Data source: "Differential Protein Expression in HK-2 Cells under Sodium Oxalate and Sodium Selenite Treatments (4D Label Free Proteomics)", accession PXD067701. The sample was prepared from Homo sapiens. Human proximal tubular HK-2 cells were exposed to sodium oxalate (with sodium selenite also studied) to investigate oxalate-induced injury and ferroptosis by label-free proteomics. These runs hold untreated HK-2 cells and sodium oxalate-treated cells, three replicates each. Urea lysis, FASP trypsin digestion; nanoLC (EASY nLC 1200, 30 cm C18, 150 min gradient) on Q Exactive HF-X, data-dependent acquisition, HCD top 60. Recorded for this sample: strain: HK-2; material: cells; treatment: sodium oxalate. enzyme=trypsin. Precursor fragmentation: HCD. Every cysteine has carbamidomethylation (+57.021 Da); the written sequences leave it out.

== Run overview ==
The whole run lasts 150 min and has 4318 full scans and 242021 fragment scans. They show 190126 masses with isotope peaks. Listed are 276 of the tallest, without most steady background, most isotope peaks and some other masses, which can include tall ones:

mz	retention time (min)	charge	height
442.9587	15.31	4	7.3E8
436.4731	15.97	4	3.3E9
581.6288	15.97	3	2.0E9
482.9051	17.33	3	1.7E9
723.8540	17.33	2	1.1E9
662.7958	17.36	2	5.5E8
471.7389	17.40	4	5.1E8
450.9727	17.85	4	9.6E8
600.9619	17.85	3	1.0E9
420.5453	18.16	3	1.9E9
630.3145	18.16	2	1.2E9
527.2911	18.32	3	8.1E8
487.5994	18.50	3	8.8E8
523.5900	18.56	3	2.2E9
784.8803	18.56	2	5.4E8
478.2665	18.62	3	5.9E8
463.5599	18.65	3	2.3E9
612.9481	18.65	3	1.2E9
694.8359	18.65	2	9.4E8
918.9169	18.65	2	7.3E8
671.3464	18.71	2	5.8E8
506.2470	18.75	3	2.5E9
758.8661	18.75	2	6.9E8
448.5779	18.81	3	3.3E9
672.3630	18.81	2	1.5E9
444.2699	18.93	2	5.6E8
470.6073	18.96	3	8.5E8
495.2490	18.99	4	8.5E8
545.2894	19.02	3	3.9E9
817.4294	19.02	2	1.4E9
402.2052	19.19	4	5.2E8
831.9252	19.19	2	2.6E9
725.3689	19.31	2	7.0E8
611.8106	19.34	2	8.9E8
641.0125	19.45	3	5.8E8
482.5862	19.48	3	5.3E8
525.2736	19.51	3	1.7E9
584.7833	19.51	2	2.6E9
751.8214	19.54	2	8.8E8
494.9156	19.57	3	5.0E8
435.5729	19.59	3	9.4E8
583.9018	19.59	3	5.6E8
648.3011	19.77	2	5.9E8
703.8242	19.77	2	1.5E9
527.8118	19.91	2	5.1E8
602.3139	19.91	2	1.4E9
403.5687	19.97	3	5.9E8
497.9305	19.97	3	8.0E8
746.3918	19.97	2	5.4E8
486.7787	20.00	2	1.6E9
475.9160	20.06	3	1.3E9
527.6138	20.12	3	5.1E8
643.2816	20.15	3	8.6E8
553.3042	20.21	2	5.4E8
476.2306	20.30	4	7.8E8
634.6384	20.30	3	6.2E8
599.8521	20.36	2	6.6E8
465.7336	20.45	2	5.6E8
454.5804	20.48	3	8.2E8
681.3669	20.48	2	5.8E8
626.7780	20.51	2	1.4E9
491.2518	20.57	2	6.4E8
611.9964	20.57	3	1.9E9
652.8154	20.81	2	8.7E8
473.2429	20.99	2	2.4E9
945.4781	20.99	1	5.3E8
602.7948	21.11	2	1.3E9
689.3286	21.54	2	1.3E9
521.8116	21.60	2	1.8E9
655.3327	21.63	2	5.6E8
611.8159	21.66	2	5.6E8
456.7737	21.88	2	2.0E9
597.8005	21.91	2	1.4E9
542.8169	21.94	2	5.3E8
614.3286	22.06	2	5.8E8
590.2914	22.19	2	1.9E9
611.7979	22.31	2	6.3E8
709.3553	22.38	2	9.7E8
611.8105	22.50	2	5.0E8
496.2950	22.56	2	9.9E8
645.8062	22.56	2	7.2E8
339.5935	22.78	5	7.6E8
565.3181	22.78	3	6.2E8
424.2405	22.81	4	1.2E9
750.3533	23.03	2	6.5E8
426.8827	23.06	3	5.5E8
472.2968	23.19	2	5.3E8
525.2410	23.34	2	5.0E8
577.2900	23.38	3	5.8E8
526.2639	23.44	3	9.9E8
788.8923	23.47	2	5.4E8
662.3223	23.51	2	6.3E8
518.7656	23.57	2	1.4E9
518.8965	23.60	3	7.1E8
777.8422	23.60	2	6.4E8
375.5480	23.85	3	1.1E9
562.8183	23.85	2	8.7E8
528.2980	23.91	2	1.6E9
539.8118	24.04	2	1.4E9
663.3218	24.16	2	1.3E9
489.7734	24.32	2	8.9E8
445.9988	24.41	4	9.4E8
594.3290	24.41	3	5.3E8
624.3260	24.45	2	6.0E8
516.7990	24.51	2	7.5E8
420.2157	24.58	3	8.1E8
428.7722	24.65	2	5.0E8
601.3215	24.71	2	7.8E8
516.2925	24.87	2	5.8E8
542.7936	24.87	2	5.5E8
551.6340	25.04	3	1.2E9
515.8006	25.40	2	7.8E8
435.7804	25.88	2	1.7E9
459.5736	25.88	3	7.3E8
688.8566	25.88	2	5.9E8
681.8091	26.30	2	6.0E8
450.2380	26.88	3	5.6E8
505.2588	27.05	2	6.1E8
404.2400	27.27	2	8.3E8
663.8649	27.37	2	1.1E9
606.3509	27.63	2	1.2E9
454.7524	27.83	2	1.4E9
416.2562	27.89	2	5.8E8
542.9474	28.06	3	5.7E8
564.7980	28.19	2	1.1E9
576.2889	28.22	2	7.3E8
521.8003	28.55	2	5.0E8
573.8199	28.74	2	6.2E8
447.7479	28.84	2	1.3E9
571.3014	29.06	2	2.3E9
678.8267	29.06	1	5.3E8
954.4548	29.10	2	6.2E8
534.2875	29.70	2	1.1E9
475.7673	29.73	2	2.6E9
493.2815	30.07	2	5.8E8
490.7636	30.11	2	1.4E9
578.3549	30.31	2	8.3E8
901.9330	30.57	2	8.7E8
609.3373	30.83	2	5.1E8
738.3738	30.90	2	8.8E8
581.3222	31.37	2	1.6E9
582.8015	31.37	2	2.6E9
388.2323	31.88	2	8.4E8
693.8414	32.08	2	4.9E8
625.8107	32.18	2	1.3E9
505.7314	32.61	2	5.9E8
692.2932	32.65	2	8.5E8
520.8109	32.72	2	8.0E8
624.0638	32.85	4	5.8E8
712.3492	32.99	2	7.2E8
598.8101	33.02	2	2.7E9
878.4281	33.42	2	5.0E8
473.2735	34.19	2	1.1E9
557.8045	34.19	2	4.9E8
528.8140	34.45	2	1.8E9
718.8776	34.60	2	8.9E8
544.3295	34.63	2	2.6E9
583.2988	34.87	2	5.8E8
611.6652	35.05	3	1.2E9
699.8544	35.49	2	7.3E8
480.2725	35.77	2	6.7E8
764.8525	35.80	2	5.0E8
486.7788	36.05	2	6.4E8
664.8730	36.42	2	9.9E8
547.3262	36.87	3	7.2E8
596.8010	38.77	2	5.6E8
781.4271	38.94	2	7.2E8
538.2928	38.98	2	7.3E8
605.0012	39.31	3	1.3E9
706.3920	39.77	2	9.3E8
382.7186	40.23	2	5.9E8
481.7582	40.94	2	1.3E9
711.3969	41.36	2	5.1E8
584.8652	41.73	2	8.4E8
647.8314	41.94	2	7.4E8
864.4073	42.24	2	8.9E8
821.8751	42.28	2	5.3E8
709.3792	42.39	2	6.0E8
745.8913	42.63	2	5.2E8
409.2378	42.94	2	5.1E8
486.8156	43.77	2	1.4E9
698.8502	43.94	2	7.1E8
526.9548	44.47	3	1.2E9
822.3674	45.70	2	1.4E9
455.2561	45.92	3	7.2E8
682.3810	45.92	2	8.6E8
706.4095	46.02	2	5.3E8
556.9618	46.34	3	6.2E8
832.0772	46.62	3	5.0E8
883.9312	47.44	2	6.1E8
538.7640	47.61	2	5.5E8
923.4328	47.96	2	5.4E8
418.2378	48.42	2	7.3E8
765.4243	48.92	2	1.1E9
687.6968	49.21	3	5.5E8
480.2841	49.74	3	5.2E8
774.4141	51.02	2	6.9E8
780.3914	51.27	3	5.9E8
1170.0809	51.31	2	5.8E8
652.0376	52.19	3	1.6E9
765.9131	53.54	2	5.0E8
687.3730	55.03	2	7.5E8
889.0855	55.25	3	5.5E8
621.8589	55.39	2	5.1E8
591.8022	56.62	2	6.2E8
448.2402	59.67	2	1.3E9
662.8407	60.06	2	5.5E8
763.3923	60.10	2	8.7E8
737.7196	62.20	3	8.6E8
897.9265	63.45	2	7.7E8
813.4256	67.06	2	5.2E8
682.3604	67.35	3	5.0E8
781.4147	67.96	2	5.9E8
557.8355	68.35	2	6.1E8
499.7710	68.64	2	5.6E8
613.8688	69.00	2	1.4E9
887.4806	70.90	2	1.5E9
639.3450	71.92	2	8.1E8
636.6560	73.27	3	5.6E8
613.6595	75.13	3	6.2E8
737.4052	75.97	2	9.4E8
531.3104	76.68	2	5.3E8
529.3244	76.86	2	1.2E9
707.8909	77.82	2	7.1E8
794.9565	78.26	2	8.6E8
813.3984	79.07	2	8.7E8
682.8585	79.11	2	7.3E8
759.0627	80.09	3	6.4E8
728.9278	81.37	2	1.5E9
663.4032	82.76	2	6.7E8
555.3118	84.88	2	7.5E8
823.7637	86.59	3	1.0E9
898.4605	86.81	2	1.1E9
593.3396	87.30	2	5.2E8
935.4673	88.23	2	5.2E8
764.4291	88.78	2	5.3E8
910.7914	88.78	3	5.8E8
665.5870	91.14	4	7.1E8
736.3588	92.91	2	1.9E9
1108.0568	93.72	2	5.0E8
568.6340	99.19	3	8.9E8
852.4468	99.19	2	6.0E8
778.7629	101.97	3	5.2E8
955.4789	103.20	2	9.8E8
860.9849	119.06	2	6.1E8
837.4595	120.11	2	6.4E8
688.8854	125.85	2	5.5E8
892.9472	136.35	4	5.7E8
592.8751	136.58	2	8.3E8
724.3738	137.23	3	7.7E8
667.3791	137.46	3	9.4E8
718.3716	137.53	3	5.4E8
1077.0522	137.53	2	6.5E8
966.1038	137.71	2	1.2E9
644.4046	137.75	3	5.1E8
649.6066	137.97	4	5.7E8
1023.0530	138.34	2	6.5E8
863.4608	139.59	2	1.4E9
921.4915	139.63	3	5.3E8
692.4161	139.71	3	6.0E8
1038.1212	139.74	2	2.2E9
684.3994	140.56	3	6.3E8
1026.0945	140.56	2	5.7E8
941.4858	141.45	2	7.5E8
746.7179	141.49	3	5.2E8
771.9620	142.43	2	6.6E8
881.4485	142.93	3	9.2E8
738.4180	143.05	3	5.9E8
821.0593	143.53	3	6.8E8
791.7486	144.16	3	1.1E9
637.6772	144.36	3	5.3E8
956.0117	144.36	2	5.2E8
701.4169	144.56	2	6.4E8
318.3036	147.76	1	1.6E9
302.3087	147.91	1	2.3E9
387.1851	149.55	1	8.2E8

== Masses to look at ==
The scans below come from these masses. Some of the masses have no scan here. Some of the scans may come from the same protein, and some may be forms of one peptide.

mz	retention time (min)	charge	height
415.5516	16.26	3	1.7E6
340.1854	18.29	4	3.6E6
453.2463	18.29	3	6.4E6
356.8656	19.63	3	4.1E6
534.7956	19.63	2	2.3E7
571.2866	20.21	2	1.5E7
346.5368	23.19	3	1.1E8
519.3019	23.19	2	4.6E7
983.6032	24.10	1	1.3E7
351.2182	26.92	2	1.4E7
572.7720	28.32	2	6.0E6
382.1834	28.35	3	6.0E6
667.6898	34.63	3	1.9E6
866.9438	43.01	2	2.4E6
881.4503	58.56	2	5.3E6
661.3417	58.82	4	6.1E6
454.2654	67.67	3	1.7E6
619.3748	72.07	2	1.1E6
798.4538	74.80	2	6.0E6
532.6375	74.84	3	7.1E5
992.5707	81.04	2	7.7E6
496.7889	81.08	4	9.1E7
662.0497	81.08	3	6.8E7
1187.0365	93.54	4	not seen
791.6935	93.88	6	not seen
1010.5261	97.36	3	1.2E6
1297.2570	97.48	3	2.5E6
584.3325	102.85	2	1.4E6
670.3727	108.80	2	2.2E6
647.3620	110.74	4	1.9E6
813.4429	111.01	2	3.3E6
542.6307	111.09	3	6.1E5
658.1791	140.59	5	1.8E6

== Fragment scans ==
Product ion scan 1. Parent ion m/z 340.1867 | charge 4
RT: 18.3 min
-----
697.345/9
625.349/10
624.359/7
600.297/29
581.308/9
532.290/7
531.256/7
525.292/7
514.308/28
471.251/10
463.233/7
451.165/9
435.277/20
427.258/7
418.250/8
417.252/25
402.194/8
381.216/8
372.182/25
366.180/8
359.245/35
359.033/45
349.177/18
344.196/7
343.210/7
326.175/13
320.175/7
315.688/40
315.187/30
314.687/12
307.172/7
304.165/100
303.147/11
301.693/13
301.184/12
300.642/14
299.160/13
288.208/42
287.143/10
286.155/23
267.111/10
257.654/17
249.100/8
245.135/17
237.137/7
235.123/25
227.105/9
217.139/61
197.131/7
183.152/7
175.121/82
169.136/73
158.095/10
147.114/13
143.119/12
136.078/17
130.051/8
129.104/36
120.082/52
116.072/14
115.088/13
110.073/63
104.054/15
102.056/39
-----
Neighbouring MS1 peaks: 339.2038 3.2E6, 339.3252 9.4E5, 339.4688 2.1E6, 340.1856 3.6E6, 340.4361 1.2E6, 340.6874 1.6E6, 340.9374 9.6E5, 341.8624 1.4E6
Marked peaks: imm(E) at 102.056 | imm(M) at 104.054 | imm(H) at 110.073 | y1-NH3 at 158.095 | y1 at 175.121 | a2 at 217.139 | b2 at 245.135 | y4++ at 257.654 | y2-H2O at 286.155 | y2-NH3 at 287.143 | y2 at 304.165 | internal VEP at 326.175 | internal HVE at 366.180 | internal PHH at 372.182 | y3 at 417.252 | internal HVEP at 463.233 | b8++ at 471.251 | y4 at 514.308 | internal PHHVE at 600.297 | y5-H2O at 625.349
Top hit: LMPHHVEPLER (confidence 0.99)
Protein: Serpin H1 (SERPINH1, P50454)

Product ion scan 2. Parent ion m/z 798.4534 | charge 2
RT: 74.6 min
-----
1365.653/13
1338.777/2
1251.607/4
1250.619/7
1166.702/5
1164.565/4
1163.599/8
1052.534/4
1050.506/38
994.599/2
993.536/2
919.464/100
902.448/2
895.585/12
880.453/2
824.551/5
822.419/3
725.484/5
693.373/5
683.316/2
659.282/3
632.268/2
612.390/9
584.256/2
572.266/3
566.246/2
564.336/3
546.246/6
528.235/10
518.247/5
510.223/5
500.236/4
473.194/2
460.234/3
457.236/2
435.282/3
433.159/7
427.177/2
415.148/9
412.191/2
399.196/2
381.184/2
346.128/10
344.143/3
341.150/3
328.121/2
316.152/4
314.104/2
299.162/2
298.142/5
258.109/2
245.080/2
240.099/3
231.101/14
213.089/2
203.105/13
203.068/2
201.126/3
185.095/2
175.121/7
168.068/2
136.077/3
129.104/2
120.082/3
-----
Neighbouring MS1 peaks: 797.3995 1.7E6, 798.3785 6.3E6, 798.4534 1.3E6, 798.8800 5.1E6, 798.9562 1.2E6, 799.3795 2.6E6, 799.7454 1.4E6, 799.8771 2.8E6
Marked peaks: y1 at 175.121 | b2-H2O at 240.099 | b2 at 258.109 | b3-H2O at 341.150 | b4-H2O at 412.191 | y5 at 612.390 | b7-H2O at 683.316 | y6 at 725.484 | y7 at 824.551 | y8 at 895.585 | b12-NH3 at 1163.599 | y11 at 1166.702 | y13 at 1338.777
Top hit: EQTADGVAVIPVLQR (confidence 0.90)
Protein: ADP-sugar pyrophosphatase (NUDT5, Q9UKK9)
Likely co-fragmented peptide: TEDSLMPEEEFLR (2+), giving b2 at 231.101 | b3 at 346.128 | b4 at 433.159 | b5 at 546.246 | y7 at 919.464 | y8 at 1050.506 | y10 at 1250.619 | y11 at 1365.653

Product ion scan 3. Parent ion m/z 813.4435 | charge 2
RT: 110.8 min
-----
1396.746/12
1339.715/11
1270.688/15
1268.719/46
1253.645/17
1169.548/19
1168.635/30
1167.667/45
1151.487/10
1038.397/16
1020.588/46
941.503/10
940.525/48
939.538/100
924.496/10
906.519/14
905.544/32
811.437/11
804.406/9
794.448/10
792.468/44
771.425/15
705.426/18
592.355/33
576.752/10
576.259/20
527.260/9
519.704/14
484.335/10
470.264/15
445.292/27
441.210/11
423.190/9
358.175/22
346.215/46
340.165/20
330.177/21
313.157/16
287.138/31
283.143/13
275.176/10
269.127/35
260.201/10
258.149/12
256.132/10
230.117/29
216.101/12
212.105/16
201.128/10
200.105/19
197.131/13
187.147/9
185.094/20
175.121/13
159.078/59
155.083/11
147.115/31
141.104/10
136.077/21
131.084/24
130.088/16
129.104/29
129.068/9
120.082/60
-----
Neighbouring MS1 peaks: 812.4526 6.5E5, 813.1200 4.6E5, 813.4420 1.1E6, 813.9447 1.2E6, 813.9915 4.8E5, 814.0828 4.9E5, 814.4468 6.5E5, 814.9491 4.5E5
Marked peaks: imm(F) at 120.082 | internal AG at 129.068 | y1-H2O at 129.104 | y1-NH3 at 130.088 | a2 at 131.084 | y1 at 147.115 | b2 at 159.078 | internal AQ at 200.105 | b3-H2O at 212.105 | b3 at 230.117 | y2-NH3 at 258.149 | b4-H2O at 269.127 | y2 at 275.176 | b4 at 287.138 | a5 at 330.177 | b5-H2O at 340.165 | y3 at 346.215 | b5 at 358.175 | b6-H2O at 441.210 | y5 at 592.355 | y6 at 705.426 | y7 at 792.468 | y8 at 905.544 | y9 at 1020.588 | y10 at 1167.667 | y11 at 1268.719 | y12 at 1339.715 | y13 at 1396.746
Top hit: SAAGATFDLSLFVAQK (confidence 0.99)
Protein: Mitochondrial import receptor subunit TOM22 homolog (TOMM22, Q9NS69)

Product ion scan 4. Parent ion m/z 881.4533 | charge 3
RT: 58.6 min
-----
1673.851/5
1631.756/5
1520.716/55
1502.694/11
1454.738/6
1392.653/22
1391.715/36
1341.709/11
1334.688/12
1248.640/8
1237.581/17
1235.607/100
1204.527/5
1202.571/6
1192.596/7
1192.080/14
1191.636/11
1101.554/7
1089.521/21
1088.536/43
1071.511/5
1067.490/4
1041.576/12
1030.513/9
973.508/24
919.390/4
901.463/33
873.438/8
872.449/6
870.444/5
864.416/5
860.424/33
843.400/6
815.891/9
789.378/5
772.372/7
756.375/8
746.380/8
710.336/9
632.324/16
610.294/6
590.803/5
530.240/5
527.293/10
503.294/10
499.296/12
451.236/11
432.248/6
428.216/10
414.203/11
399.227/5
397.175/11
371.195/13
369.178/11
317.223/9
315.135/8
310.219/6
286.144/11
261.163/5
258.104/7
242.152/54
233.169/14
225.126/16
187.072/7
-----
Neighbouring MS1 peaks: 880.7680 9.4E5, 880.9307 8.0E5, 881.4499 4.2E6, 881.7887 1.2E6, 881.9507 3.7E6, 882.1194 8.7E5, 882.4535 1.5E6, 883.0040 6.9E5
Marked peaks: a2 at 233.169 | b2 at 261.163 | y7++ at 451.236 | y7 at 901.463 | y8 at 1030.513 | y9 at 1101.554
Top hit: FIPPNYHTPPYLTAEPEVTYHR (confidence 0.60)
Protein: [Pyruvate dehydrogenase [acetyl-transferring]]-phosphatase 1, mitochondrial (PDP1, Q9P0J1), if the peptide is right

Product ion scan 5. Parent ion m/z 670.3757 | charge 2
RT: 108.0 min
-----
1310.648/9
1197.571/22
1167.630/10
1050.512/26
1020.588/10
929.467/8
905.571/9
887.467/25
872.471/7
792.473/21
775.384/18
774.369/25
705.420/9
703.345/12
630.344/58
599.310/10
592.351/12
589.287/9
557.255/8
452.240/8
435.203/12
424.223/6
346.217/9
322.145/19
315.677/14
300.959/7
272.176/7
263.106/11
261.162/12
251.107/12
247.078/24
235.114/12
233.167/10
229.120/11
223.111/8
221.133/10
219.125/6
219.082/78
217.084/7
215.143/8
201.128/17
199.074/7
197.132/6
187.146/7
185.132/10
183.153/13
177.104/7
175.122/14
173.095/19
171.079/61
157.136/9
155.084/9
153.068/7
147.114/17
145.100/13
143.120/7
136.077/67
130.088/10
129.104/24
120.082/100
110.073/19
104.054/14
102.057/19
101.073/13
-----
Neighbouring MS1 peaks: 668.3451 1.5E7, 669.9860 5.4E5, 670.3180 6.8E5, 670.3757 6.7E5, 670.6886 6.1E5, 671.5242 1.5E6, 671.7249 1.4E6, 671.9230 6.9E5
Compared with scan 3, this peptide measures about 286.14 Da lighter. Recurring here: that scan's y1, y3, y5, y7 and y9.
Marked peaks: imm(Q) at 101.073 | imm(F) at 120.082 | y1-H2O at 129.104 | y1-NH3 at 130.088 | a2 at 145.100 | y1 at 147.114 | b2-H2O at 155.084 | b2 at 173.095 | y3 at 346.217 | y5 at 592.351 | y7 at 792.473 | y8 at 905.571 | y9 at 1020.588 | y10 at 1167.630
Top hit: ATFDLSLFVAQK (confidence 0.90)
Protein: Mitochondrial import receptor subunit TOM22 homolog (TOMM22, Q9NS69)

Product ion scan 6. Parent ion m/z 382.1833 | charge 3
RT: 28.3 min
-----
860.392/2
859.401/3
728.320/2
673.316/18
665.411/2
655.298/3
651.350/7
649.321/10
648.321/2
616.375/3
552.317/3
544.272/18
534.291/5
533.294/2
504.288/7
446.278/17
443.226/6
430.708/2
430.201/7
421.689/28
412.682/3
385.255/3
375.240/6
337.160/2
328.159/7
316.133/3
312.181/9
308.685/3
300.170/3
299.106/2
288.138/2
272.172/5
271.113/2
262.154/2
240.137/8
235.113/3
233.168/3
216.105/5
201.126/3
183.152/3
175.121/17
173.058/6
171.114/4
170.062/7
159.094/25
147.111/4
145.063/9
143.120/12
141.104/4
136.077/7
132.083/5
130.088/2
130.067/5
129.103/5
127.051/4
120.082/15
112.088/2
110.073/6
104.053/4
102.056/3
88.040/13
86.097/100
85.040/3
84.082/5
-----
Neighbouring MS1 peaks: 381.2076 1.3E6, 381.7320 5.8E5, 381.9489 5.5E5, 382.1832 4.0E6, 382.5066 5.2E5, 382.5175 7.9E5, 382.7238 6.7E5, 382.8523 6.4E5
Marked peaks: imm(L/I) at 86.097 | a1 at 88.040 | imm(E) at 102.056 | imm(M) at 104.053 | imm(H) at 110.073 | imm(R-NH3) at 112.088 | internal GL-CO at 143.120 | a2 at 145.063 | imm(W) at 159.094 | internal GL at 171.114 | b2 at 173.058 | y1 at 175.121 | internal WE-CO at 288.138 | y2 at 312.181 | internal WE at 316.133 | y5-H2O++ at 328.159 | y5++ at 337.160 | y6-NH3++ at 421.689 | y6++ at 430.201 | y3 at 443.226 | y4 at 544.272 | y5 at 673.316 | y6 at 859.401
Top hit: DGLWETMHR (confidence 0.99)
Protein: [Pyruvate dehydrogenase [acetyl-transferring]]-phosphatase 1, mitochondrial (PDP1, Q9P0J1)

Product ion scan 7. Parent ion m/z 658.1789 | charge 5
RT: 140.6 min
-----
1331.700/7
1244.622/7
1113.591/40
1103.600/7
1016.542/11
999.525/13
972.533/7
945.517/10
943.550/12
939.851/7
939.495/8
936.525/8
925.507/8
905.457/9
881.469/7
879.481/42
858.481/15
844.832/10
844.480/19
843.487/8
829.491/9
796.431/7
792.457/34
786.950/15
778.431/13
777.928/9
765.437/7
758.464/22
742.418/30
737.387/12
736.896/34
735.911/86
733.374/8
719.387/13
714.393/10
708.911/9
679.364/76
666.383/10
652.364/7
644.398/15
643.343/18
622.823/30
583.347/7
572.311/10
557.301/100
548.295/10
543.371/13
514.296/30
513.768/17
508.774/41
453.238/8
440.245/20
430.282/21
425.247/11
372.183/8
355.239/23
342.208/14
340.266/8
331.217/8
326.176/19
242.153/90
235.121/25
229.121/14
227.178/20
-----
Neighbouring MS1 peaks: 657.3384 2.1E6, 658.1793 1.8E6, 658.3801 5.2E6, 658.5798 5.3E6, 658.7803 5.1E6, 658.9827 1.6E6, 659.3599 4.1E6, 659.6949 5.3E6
Marked peaks: internal LI at 227.178 | internal VE at 229.121 | internal PH at 235.121 | b2 at 242.153 | internal VEP at 326.176 | internal LII at 340.266 | internal IVE at 342.208 | b3 at 355.239 | internal PHH at 372.183 | y7++ at 440.245 | y11+++ at 453.238 | y8++ at 508.774 | y4 at 514.296 | y9-H2O++ at 548.295 | y9++ at 557.301 | b5 at 583.347 | y10++ at 622.823 | y5 at 643.343 | b11++ at 652.364 | y11++ at 679.364 | b12++ at 708.911 | b6 at 714.393 | y12++ at 735.911 | y6 at 742.418 | b14-H2O++ at 786.950 | y13++ at 792.457 | b15-H2O++ at 843.487 | y22+++ at 858.481 | y7 at 879.481 | y8-NH3 at 999.525 | y8 at 1016.542 | y9 at 1113.591 | y10 at 1244.622
Top hit: LQIVEMPLAHK[Carbamyl]LSSLIILMPHHVEPLER (confidence 0.80)
Protein: Serpin H1 (SERPINH1, P50454), if the peptide is right

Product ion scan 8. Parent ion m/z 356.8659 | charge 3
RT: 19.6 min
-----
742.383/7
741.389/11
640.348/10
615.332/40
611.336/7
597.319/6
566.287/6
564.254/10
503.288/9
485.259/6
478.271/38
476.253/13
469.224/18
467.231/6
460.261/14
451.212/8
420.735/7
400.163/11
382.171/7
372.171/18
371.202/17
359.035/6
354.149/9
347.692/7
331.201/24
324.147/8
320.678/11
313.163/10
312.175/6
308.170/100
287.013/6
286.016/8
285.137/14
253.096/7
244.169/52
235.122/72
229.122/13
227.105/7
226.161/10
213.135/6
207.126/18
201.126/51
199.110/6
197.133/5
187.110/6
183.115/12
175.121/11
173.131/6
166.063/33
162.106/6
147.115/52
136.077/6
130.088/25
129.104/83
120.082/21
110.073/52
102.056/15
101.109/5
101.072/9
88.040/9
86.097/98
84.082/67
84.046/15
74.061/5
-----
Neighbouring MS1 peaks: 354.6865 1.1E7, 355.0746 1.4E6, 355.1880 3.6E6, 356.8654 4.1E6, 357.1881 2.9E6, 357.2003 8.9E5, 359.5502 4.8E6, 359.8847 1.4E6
Marked peaks: y1++ at 74.061 | imm(E-H2O) at 84.046 | imm(K-NH3) at 84.082 | imm(L/I) at 86.097 | imm(D) at 88.040 | imm(Q) at 101.072 | imm(K) at 101.109 | imm(E) at 102.056 | imm(H) at 110.073 | y1-H2O at 129.104 | y1-NH3 at 130.088 | y1 at 147.115 | a2 at 201.126 | b2 at 229.122 | y5++ at 320.678 | y6++ at 371.202 | y7++ at 420.735 | internal EVTH at 467.231 | y8-H2O++ at 476.253 | y8++ at 485.259 | y4 at 503.288 | y5 at 640.348 | y6 at 741.389
Top hit: VEVTHDLQK (confidence 0.99)
Protein: Serpin H1 (SERPINH1, P50454)

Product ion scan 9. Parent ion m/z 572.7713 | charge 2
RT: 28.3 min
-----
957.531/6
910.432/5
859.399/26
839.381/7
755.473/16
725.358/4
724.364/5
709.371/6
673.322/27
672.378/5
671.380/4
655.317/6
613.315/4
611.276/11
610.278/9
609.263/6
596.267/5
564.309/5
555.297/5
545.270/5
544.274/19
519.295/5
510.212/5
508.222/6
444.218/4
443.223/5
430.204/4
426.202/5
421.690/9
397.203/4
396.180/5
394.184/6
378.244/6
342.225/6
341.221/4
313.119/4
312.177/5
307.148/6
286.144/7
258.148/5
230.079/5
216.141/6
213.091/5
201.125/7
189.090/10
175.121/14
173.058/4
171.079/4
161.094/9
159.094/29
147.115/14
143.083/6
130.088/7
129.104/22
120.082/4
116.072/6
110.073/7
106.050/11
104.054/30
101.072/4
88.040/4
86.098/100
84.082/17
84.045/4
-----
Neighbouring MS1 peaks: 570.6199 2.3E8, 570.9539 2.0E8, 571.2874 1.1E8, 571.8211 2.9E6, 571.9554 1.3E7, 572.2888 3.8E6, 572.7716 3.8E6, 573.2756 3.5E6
Same neutral mass as scan 6, in a different charge state and at about the same time. The peaks in common include scan 6's b2, y1, y2, y3, y4, y5, y6 and y6++.
Marked peaks: imm(E-H2O) at 84.045 | imm(L/I) at 86.098 | a1 at 88.040 | imm(M) at 104.054 | imm(H) at 110.073 | imm(W) at 159.094 | b2 at 173.058 | y1 at 175.121 | a3 at 258.148 | b3 at 286.144 | y2 at 312.177 | y6-NH3++ at 421.690 | y3-NH3 at 426.202 | y6++ at 430.204 | y3 at 443.223 | y4 at 544.274 | y5 at 673.322 | y6 at 859.399
Top hit: DGLWETMHR (confidence 0.99)
Protein: [Pyruvate dehydrogenase [acetyl-transferring]]-phosphatase 1, mitochondrial (PDP1, Q9P0J1)

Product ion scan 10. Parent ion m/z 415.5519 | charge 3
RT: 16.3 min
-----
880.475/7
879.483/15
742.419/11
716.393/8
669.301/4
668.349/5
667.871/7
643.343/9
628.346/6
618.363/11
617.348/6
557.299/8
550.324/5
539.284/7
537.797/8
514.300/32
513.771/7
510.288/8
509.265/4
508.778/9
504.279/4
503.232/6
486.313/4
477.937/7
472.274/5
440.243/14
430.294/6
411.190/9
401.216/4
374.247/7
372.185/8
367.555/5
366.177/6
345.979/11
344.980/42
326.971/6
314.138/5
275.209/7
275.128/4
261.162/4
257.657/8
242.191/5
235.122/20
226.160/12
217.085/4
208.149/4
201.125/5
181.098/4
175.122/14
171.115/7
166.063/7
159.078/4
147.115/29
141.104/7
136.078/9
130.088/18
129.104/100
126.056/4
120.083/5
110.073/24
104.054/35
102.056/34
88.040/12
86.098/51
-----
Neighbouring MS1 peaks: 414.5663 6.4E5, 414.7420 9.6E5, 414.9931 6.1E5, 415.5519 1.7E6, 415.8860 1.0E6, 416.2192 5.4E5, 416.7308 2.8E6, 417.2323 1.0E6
Relative to scan 1, the neutral mass is about 113.08 Da lighter. Shared peaks include that scan's y1, y4 and y4++.
Marked peaks: imm(L/I) at 86.098 | imm(E) at 102.056 | imm(M) at 104.054 | imm(H) at 110.073 | y1 at 175.122 | y4++ at 257.657 | b6++ at 366.177 | internal PHH at 372.185 | y7++ at 440.243 | b4 at 503.232 | y8++ at 508.778 | y4 at 514.300 | y9++ at 557.299 | y5 at 643.343 | y6 at 742.419 | y7 at 879.483
Top hit: MPHHVEPLER (confidence 0.99)
Protein: Serpin H1 (SERPINH1, P50454)

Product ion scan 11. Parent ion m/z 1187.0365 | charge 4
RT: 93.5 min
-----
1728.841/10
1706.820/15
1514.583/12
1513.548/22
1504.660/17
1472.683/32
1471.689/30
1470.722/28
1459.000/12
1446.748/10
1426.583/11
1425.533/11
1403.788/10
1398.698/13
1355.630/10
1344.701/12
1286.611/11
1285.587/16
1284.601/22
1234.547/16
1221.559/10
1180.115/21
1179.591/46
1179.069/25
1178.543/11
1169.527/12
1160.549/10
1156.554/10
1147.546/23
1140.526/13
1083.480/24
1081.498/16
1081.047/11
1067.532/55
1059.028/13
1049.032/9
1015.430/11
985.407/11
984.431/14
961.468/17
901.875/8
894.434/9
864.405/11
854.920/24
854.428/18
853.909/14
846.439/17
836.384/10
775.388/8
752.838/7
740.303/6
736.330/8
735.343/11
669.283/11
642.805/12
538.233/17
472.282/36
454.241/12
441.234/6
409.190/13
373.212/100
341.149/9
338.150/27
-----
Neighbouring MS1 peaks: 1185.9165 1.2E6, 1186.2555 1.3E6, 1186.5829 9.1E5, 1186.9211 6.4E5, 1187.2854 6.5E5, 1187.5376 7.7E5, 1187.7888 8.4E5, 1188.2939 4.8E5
Marked peaks: b3 at 338.150 | internal NPE at 341.149 | y3 at 373.212 | b4 at 409.190 | y4 at 472.282 | b5 at 538.233 | y11++ at 642.805 | b6 at 669.283 | b12++ at 752.838 | y7 at 775.388 | y8 at 846.439 | y15++ at 864.405 | y9 at 961.468 | b18++ at 1083.480 | y10 at 1147.546 | y31+++ at 1221.559 | y11 at 1284.601 | b12 at 1504.660
Top hit: AHEAEMWEVHFHPSNPEHLFTCSEDGSLWHWDASTDVPEK (confidence 0.90)
Protein: Nucleoporin Nup43 (NUP43, Q8NFH3)

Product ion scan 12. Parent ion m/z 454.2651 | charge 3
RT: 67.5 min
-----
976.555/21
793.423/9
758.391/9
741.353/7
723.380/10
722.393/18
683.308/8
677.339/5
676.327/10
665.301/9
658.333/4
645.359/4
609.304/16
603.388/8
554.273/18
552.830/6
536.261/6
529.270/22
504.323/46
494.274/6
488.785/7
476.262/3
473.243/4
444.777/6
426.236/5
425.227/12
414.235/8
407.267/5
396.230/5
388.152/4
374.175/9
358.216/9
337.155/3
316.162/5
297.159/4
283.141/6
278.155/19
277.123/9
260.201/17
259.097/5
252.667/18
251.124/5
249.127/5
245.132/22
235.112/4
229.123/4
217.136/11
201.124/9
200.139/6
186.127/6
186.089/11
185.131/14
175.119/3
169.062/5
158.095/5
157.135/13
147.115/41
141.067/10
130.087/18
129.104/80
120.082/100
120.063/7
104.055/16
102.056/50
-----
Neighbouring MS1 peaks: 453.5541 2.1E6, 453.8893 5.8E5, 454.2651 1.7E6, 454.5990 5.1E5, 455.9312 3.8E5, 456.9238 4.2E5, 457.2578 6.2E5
Marked peaks: imm(E) at 102.056 | imm(F) at 120.082 | y1-H2O at 129.104 | y1-NH3 at 130.087 | y1 at 147.115 | a2 at 158.095 | b2-NH3 at 169.062 | b2 at 186.089 | y4++ at 252.667 | y2 at 260.201 | internal PFL at 358.216 | internal PFE at 374.175 | y3 at 407.267 | internal PFEV at 473.243 | y8++ at 488.785 | y4 at 504.323 | y9++ at 552.830 | y5 at 603.388 | y11++ at 645.359 | b7-NH3 at 741.353 | b7 at 758.391 | y8 at 976.555
Top hit: ANAKPFEVPFLK (confidence 0.99)
Protein: ADP-sugar pyrophosphatase (NUDT5, Q9UKK9)

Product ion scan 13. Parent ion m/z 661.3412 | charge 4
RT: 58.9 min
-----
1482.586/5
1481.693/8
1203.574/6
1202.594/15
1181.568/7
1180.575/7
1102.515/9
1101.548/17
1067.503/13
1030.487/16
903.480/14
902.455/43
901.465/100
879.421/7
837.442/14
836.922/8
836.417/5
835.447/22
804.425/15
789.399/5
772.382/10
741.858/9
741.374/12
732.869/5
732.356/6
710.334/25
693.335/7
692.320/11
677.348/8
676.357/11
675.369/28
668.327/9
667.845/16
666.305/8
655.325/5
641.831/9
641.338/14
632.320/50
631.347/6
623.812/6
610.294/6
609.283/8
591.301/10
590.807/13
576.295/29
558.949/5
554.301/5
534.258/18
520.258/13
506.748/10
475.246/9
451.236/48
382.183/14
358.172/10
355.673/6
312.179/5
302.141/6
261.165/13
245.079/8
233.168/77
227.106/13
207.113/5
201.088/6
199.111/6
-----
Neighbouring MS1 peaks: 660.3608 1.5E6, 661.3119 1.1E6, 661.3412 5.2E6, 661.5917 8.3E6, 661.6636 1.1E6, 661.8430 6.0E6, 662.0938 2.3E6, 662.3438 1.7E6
Marked peaks: internal TP at 199.111 | internal AE at 201.088 | internal EP at 227.106 | a2 at 233.168 | b2 at 261.165 | y2 at 312.179 | y7++ at 451.236 | y3 at 475.246 | y8-H2O++ at 506.748 | b9++ at 534.258 | y4 at 576.295 | internal PPNYH at 609.283 | b11-H2O++ at 655.325 | y5 at 675.369 | internal PPNYHT at 710.334 | y14++ at 836.922 | y7 at 901.465 | y8 at 1030.487 | y9 at 1101.548 | y10 at 1202.594
Top hit: FIPPNYHTPPYLTAEPEVTYHR (confidence 0.99)
Protein: [Pyruvate dehydrogenase [acetyl-transferring]]-phosphatase 1, mitochondrial (PDP1, Q9P0J1)

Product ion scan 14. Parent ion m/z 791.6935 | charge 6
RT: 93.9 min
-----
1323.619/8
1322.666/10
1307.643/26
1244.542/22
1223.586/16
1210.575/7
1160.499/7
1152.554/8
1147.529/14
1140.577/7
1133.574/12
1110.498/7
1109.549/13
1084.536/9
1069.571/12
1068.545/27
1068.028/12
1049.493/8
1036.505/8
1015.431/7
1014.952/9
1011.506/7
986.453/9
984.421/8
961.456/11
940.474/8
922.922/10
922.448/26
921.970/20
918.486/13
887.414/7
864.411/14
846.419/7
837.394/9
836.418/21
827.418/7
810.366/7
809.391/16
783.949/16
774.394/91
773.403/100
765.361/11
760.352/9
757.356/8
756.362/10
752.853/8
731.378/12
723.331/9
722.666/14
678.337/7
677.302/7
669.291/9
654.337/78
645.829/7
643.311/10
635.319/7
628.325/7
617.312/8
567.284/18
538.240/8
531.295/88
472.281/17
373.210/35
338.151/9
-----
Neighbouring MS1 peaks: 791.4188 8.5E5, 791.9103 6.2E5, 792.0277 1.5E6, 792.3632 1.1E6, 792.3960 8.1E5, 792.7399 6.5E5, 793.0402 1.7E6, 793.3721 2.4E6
The same neutral mass as scan 11, at another charge and at about the same time. Recurring here: scan 11's b3, b5, y3, y4, y9, y10 and y15++.
Marked peaks: b3 at 338.151 | y3 at 373.210 | y4 at 472.281 | b5 at 538.240 | b18+++ at 722.666 | b19+++ at 760.352 | y8 at 846.419 | y15++ at 864.411 | y9 at 961.456 | y17++ at 986.453 | b17++ at 1014.952 | y10 at 1147.529 | y20++ at 1160.499
Top hit: AHEAEMWEVHFHPSNPEHLFTCSEDGSLWHWDASTDVPEK (confidence 0.90)
Protein: Nucleoporin Nup43 (NUP43, Q8NFH3)

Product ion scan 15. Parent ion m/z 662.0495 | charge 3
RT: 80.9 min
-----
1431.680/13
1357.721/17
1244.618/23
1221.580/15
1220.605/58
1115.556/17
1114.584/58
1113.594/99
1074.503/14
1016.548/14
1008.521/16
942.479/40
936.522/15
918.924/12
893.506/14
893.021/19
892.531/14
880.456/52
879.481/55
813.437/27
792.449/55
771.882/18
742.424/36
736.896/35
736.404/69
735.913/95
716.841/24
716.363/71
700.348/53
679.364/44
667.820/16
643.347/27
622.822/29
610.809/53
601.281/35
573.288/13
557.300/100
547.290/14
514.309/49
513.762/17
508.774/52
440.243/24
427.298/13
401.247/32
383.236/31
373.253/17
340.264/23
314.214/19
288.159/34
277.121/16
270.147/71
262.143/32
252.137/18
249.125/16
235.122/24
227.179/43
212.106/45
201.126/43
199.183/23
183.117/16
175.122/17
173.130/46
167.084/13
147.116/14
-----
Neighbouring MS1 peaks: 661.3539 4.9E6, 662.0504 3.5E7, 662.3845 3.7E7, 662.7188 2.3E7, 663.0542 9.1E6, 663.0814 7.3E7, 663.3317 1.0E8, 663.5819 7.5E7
Against scan 10, the neutral mass is about 739.49 Da heavier. The peaks in common include scan 10's y1, y4, y5, y6, y7, y7++, y8++ and y9++. Moved by the same mass, divided by the ion's charge: scan 10's b6++ to 735.913 (b13++ here).
Marked peaks: a2 at 173.130 | y1 at 175.122 | b2-H2O at 183.117 | internal LI-CO at 199.183 | b2 at 201.126 | internal LI at 227.179 | internal PH at 235.122 | b3-H2O at 270.147 | b3 at 288.159 | internal LII at 340.264 | a4 at 373.253 | b4-H2O at 383.236 | b4 at 401.247 | internal SLII at 427.298 | y7++ at 440.243 | y8++ at 508.774 | y4 at 514.309 | y9++ at 557.300 | y10++ at 622.822 | y5 at 643.347 | y11++ at 679.364 | b13++ at 735.913 | y6 at 742.424 | y13++ at 792.449 | y7 at 879.481 | y8 at 1016.548 | y9 at 1113.594 | y11 at 1357.721
Top hit: LSSLIILMPHHVEPLER (confidence 0.99)
Protein: Serpin H1 (SERPINH1, P50454)

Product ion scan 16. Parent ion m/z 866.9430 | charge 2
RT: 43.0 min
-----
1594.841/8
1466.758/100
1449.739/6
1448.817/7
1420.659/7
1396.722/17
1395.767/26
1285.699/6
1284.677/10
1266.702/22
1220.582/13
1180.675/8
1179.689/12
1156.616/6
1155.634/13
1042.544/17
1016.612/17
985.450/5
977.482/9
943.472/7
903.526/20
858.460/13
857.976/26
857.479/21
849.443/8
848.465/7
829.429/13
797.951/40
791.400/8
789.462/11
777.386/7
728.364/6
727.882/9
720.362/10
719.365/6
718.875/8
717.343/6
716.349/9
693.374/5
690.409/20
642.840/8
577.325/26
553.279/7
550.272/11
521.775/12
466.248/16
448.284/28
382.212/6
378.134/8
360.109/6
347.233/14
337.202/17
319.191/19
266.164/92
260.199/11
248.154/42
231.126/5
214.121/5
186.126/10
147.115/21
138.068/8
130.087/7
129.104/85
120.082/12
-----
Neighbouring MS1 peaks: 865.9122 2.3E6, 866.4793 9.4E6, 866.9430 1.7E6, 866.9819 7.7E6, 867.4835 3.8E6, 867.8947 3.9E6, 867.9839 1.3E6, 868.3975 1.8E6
Marked peaks: y1-H2O at 129.104 | y1-NH3 at 130.087 | y1 at 147.115 | y2-H2O at 186.126 | b4-H2O at 382.212 | y7 at 720.362 | y8 at 791.400 | y9 at 977.482 | y11 at 1220.582
Top hit: ALQSINEWAAQTTDGK (confidence 0.90)
Protein: Serpin H1 (SERPINH1, P50454)

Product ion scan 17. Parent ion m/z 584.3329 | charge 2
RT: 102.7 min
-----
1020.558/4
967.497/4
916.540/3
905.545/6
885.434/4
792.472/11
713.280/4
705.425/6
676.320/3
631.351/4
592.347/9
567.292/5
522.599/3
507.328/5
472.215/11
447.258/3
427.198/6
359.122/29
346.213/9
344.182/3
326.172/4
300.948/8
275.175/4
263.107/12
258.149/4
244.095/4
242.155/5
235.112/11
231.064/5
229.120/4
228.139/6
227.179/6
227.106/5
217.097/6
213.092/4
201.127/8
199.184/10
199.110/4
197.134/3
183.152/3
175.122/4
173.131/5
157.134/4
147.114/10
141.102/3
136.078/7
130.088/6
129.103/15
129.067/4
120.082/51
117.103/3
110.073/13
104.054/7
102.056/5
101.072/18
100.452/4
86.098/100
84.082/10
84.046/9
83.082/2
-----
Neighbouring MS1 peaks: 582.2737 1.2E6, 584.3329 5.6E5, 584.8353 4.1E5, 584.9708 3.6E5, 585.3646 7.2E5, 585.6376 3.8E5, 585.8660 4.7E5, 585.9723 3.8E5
Against scan 5, the neutral mass is about 172.09 Da lighter. Recurring here: that scan's y1, y3, y5 and y7.
Marked peaks: imm(Q-NH3) at 84.046 | imm(K-NH3) at 84.082 | imm(L/I) at 86.098 | imm(Q) at 101.072 | imm(F) at 120.082 | y1-H2O at 129.103 | y1-NH3 at 130.088 | y1 at 147.114 | internal DL at 229.120 | a2 at 235.112 | y2-NH3 at 258.149 | b2 at 263.107 | y2 at 275.175 | y3 at 346.213 | y5 at 592.347 | y6 at 705.425 | y7 at 792.472 | y8 at 905.545 | y9 at 1020.558
Top hit: FDLSLFVAQK (confidence 0.99)
Protein: Mitochondrial import receptor subunit TOM22 homolog (TOMM22, Q9NS69)

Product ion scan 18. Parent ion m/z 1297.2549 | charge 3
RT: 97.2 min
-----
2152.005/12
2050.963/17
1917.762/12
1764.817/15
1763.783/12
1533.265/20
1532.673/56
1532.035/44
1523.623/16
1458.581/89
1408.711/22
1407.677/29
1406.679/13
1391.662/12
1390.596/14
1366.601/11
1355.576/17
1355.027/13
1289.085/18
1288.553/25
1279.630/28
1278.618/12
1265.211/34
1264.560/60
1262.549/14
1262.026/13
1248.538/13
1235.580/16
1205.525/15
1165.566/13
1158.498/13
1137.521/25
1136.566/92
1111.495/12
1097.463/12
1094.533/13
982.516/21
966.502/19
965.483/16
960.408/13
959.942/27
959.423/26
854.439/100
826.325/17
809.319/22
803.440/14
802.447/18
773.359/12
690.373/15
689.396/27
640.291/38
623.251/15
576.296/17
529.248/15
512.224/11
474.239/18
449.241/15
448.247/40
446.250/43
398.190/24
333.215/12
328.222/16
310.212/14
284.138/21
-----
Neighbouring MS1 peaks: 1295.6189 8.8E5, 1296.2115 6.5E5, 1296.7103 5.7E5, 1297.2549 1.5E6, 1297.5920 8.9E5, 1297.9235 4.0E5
Marked peaks: y5 at 474.239 | b7-NH3 at 809.319 | y8 at 854.439 | y17++ at 959.942 | y21++ at 1205.525 | y22++ at 1262.549 | y23++ at 1355.576 | b12 at 1366.601 | y27++ at 1532.673 | y15 at 1764.817
Top hit: DAPWNNQPDAAWNSQFEGPWN[Deamidated]SQHEQPPWGGGQR (confidence 0.35); DAPWNNQPDAAWNSQFEGPWNSQHEQ[Deamidated]PPWGGGQR (confidence 0.10); DAPWNNQPDAAWNSQFEGPWNSQ[Deamidated]HEQPPWGGGQR (confidence 0.10)
The site of the modification is ambiguous.
Protein: Calcium homeostasis endoplasmic reticulum protein (CHERP, Q8IWX8), if the peptide is right

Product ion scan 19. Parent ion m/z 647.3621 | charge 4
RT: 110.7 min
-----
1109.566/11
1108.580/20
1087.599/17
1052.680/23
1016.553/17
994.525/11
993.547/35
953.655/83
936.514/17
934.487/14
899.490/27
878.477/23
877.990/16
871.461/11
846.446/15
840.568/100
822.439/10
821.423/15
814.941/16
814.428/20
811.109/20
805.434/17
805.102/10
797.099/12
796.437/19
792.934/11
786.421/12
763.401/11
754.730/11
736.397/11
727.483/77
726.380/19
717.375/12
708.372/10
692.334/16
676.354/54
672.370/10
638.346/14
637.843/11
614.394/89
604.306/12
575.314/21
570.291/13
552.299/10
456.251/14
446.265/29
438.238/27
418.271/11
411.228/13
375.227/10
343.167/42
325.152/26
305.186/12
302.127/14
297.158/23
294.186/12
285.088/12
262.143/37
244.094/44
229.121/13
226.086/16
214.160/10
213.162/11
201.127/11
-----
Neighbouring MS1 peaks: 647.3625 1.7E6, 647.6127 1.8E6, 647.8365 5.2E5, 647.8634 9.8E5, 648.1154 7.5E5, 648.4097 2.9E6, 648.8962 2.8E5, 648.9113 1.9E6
Marked peaks: -
Top hit: unidentified

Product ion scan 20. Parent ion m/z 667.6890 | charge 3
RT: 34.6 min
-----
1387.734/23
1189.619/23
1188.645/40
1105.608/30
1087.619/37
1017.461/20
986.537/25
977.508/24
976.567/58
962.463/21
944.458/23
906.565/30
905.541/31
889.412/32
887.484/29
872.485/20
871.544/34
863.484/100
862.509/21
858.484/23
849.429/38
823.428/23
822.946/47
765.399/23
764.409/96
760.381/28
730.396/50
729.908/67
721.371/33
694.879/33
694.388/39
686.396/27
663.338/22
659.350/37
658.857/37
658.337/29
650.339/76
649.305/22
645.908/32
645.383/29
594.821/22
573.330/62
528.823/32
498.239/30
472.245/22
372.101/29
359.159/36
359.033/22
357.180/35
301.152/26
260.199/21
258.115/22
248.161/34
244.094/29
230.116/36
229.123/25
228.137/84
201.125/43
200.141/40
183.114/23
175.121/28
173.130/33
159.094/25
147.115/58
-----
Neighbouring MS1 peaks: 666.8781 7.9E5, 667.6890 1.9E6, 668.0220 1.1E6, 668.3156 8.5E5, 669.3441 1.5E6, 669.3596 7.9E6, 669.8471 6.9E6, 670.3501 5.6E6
Marked peaks: y1 at 147.115 | imm(W) at 159.094 | a2 at 200.141 | b2 at 228.137 | y2 at 248.161 | internal AQT at 301.152 | b3 at 357.180 | y5 at 573.330 | y11++ at 594.821 | b12-H2O++ at 649.305 | y12-NH3++ at 650.339 | y12++ at 658.857 | y6 at 686.396 | y13++ at 694.388 | y14-NH3++ at 721.371 | y14++ at 729.908 | y15++ at 822.946 | y8 at 871.544 | y17++ at 944.458 | y9 at 986.537 | y10 at 1087.619 | y11 at 1188.645 | y13 at 1387.734
Top hit: INEWAAQTTDGKLPEVTK (confidence 0.99)
Protein: Serpin H1 (SERPINH1, P50454)

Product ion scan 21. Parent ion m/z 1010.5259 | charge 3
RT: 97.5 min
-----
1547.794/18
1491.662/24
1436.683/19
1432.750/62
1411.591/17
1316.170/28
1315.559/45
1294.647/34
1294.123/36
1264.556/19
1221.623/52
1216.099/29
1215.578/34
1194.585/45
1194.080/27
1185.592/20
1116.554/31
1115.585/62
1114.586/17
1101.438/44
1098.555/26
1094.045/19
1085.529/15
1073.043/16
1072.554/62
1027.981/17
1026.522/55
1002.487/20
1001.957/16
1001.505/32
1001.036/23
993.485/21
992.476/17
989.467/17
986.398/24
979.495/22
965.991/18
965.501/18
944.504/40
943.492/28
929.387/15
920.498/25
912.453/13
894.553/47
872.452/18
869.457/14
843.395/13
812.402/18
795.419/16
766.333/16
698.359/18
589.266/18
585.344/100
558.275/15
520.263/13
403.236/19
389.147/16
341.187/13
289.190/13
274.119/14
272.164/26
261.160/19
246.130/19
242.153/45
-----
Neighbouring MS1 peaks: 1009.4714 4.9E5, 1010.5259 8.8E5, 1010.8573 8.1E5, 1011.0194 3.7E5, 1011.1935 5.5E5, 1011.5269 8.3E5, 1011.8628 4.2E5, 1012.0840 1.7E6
Marked peaks: b3 at 272.164 | y3 at 403.236 | y7-NH3 at 872.452 | y17++ at 965.501 | y18++ at 1001.036 | y8-NH3 at 1001.505 | y19-NH3++ at 1085.529 | y19++ at 1094.045 | y9-NH3 at 1098.555 | y9 at 1115.585 | y21++ at 1215.578
Top hit: SALQSINEWAAQTTDGKLPEVTK[Carbamyl]DVER (confidence 0.30)
Protein: Serpin H1 (SERPINH1, P50454), if the peptide is right

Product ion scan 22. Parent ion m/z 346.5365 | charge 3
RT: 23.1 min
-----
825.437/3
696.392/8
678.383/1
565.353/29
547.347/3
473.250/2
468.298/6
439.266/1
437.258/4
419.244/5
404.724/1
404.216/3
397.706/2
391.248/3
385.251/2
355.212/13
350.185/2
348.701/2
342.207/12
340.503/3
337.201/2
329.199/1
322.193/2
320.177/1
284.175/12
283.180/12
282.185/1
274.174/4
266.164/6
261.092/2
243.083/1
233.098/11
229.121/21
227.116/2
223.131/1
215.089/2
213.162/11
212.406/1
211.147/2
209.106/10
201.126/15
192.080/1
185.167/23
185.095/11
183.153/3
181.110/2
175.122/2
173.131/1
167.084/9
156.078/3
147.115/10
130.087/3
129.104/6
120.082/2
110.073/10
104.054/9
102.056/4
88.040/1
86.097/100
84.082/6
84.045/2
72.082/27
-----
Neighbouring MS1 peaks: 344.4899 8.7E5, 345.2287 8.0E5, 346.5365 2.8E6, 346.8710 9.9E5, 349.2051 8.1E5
Marked peaks: imm(V) at 72.082 | imm(E-H2O) at 84.045 | imm(K-NH3) at 84.082 | imm(L/I) at 86.097 | imm(E) at 102.056 | imm(M) at 104.054 | imm(H) at 110.073 | y1-H2O at 129.104 | y1-NH3 at 130.087 | y1 at 147.115 | internal AH-CO at 181.110 | internal PL-CO at 183.153 | a2 at 185.167 | internal VE-CO at 201.126 | internal AH at 209.106 | internal PL at 211.147 | b2 at 213.162 | internal VE at 229.121 | internal EM-CO at 233.098 | internal EM-H2O at 243.083 | internal EM at 261.092 | y2-H2O at 266.164 | internal PLA at 282.185 | y5++ at 283.180 | y2 at 284.175 | internal LAH at 322.193 | y3-H2O at 337.201 | b3 at 342.207 | y6++ at 348.701 | y3 at 355.212 | y7-H2O++ at 404.216 | internal PLAH at 419.244 | y4 at 468.298 | b4 at 473.250 | y5 at 565.353 | y6 at 696.392 | y7 at 825.437
Top hit: IVEMPLAHK (confidence 0.99)
Protein: Serpin H1 (SERPINH1, P50454)

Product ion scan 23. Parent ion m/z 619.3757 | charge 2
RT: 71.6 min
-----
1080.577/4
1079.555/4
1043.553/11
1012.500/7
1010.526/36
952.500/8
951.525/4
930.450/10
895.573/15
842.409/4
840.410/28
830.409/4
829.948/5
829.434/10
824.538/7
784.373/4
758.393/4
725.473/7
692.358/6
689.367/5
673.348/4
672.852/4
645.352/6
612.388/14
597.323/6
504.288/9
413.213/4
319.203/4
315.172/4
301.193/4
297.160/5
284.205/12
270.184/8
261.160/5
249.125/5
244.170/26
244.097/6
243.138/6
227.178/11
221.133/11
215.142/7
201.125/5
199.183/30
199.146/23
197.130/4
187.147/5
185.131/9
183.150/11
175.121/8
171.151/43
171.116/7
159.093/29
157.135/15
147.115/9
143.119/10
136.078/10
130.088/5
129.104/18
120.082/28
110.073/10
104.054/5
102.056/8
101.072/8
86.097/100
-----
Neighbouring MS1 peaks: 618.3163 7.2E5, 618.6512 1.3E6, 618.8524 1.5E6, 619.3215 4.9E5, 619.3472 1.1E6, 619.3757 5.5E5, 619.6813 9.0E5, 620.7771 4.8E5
Compared with scan 2, the neutral mass is about 358.16 Da lighter. Recurring here: scan 2's y1, y5, y6, y7 and y8.
Marked peaks: imm(L/I) at 86.097 | imm(Q) at 101.072 | y1 at 175.121 | b3 at 244.097 | internal VAV at 270.184 | y5 at 612.388 | y6 at 725.473 | y7 at 824.538 | y8 at 895.573
Top hit: ADGVAVIPVLQR (confidence 0.90)
Protein: ADP-sugar pyrophosphatase (NUDT5, Q9UKK9)

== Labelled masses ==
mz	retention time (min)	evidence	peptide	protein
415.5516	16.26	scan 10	MPHHVEPLER	SERPINH1
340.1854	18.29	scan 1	LMPHHVEPLER	SERPINH1
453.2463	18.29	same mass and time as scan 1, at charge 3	LMPHHVEPLER	SERPINH1
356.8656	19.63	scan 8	VEVTHDLQK	SERPINH1
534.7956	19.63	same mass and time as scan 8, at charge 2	VEVTHDLQK	SERPINH1
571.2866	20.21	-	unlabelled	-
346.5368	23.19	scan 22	IVEMPLAHK	SERPINH1
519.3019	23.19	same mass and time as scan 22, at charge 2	IVEMPLAHK	SERPINH1
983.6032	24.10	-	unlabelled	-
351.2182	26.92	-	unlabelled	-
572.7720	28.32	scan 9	DGLWETMHR	PDP1
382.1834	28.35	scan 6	DGLWETMHR	PDP1
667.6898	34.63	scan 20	INEWAAQTTDGKLPEVTK	SERPINH1
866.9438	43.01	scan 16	ALQSINEWAAQTTDGK	SERPINH1
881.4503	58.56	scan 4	FIPPNYHTPPYLTAEPEVTYHR (uncertain)	PDP1, if the peptide is right
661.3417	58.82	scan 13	FIPPNYHTPPYLTAEPEVTYHR	PDP1
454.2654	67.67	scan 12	ANAKPFEVPFLK	NUDT5
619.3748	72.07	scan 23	ADGVAVIPVLQR	NUDT5
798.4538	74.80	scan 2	EQTADGVAVIPVLQR	NUDT5
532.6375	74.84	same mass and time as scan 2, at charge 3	EQTADGVAVIPVLQR	NUDT5
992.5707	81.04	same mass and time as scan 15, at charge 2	LSSLIILMPHHVEPLER	SERPINH1
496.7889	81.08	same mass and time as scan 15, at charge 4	LSSLIILMPHHVEPLER	SERPINH1
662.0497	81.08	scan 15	LSSLIILMPHHVEPLER	SERPINH1
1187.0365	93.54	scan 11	AHEAEMWEVHFHPSNPEHLFTCSEDGSLWHWDASTDVPEK	NUP43
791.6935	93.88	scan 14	AHEAEMWEVHFHPSNPEHLFTCSEDGSLWHWDASTDVPEK	NUP43
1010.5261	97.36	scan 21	SALQSINEWAAQTTDGKLPEVTK[Carbamyl]DVER (only a guess)	SERPINH1, if the peptide is right
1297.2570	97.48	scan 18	DAPWNNQPDAAWNSQFEGPWN[Deamidated]SQHEQPPWGGGQR (only a guess)	CHERP, if the peptide is right
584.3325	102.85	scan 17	FDLSLFVAQK	TOMM22
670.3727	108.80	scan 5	ATFDLSLFVAQK	TOMM22
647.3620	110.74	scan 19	unlabelled	-
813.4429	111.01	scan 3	SAAGATFDLSLFVAQK	TOMM22
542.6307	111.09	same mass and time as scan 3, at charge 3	SAAGATFDLSLFVAQK	TOMM22
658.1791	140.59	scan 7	LQIVEMPLAHK[Carbamyl]LSSLIILMPHHVEPLER (uncertain)	SERPINH1, if the peptide is right

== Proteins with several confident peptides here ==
- Scans 1, 8, 10, 15, 16, 20 and 22: 7 peptides of Serpin H1 (SERPINH1, P50454). These scans cover residues 169-190, 255-280 and 311-319 of its 418 residues. Scans 7 and 21 may belong here too.
- Scans 2, 12 and 23: 3 peptides of ADP-sugar pyrophosphatase (NUDT5, Q9UKK9). These scans cover residues 56-70 and 207-218 of its 219 residues.
- Scans 3, 5 and 17: 3 peptides of Mitochondrial import receptor subunit TOM22 homolog (TOMM22, Q9NS69). These scans cover residues 61-76 of its 142 residues.
- Scans 6, 9 and 13: 2 peptides of [Pyruvate dehydrogenase [acetyl-transferring]]-phosphatase 1, mitochondrial (PDP1, Q9P0J1). These scans cover residues 384-405 and 418-426 of its 537 residues. Scan 4 may belong here too.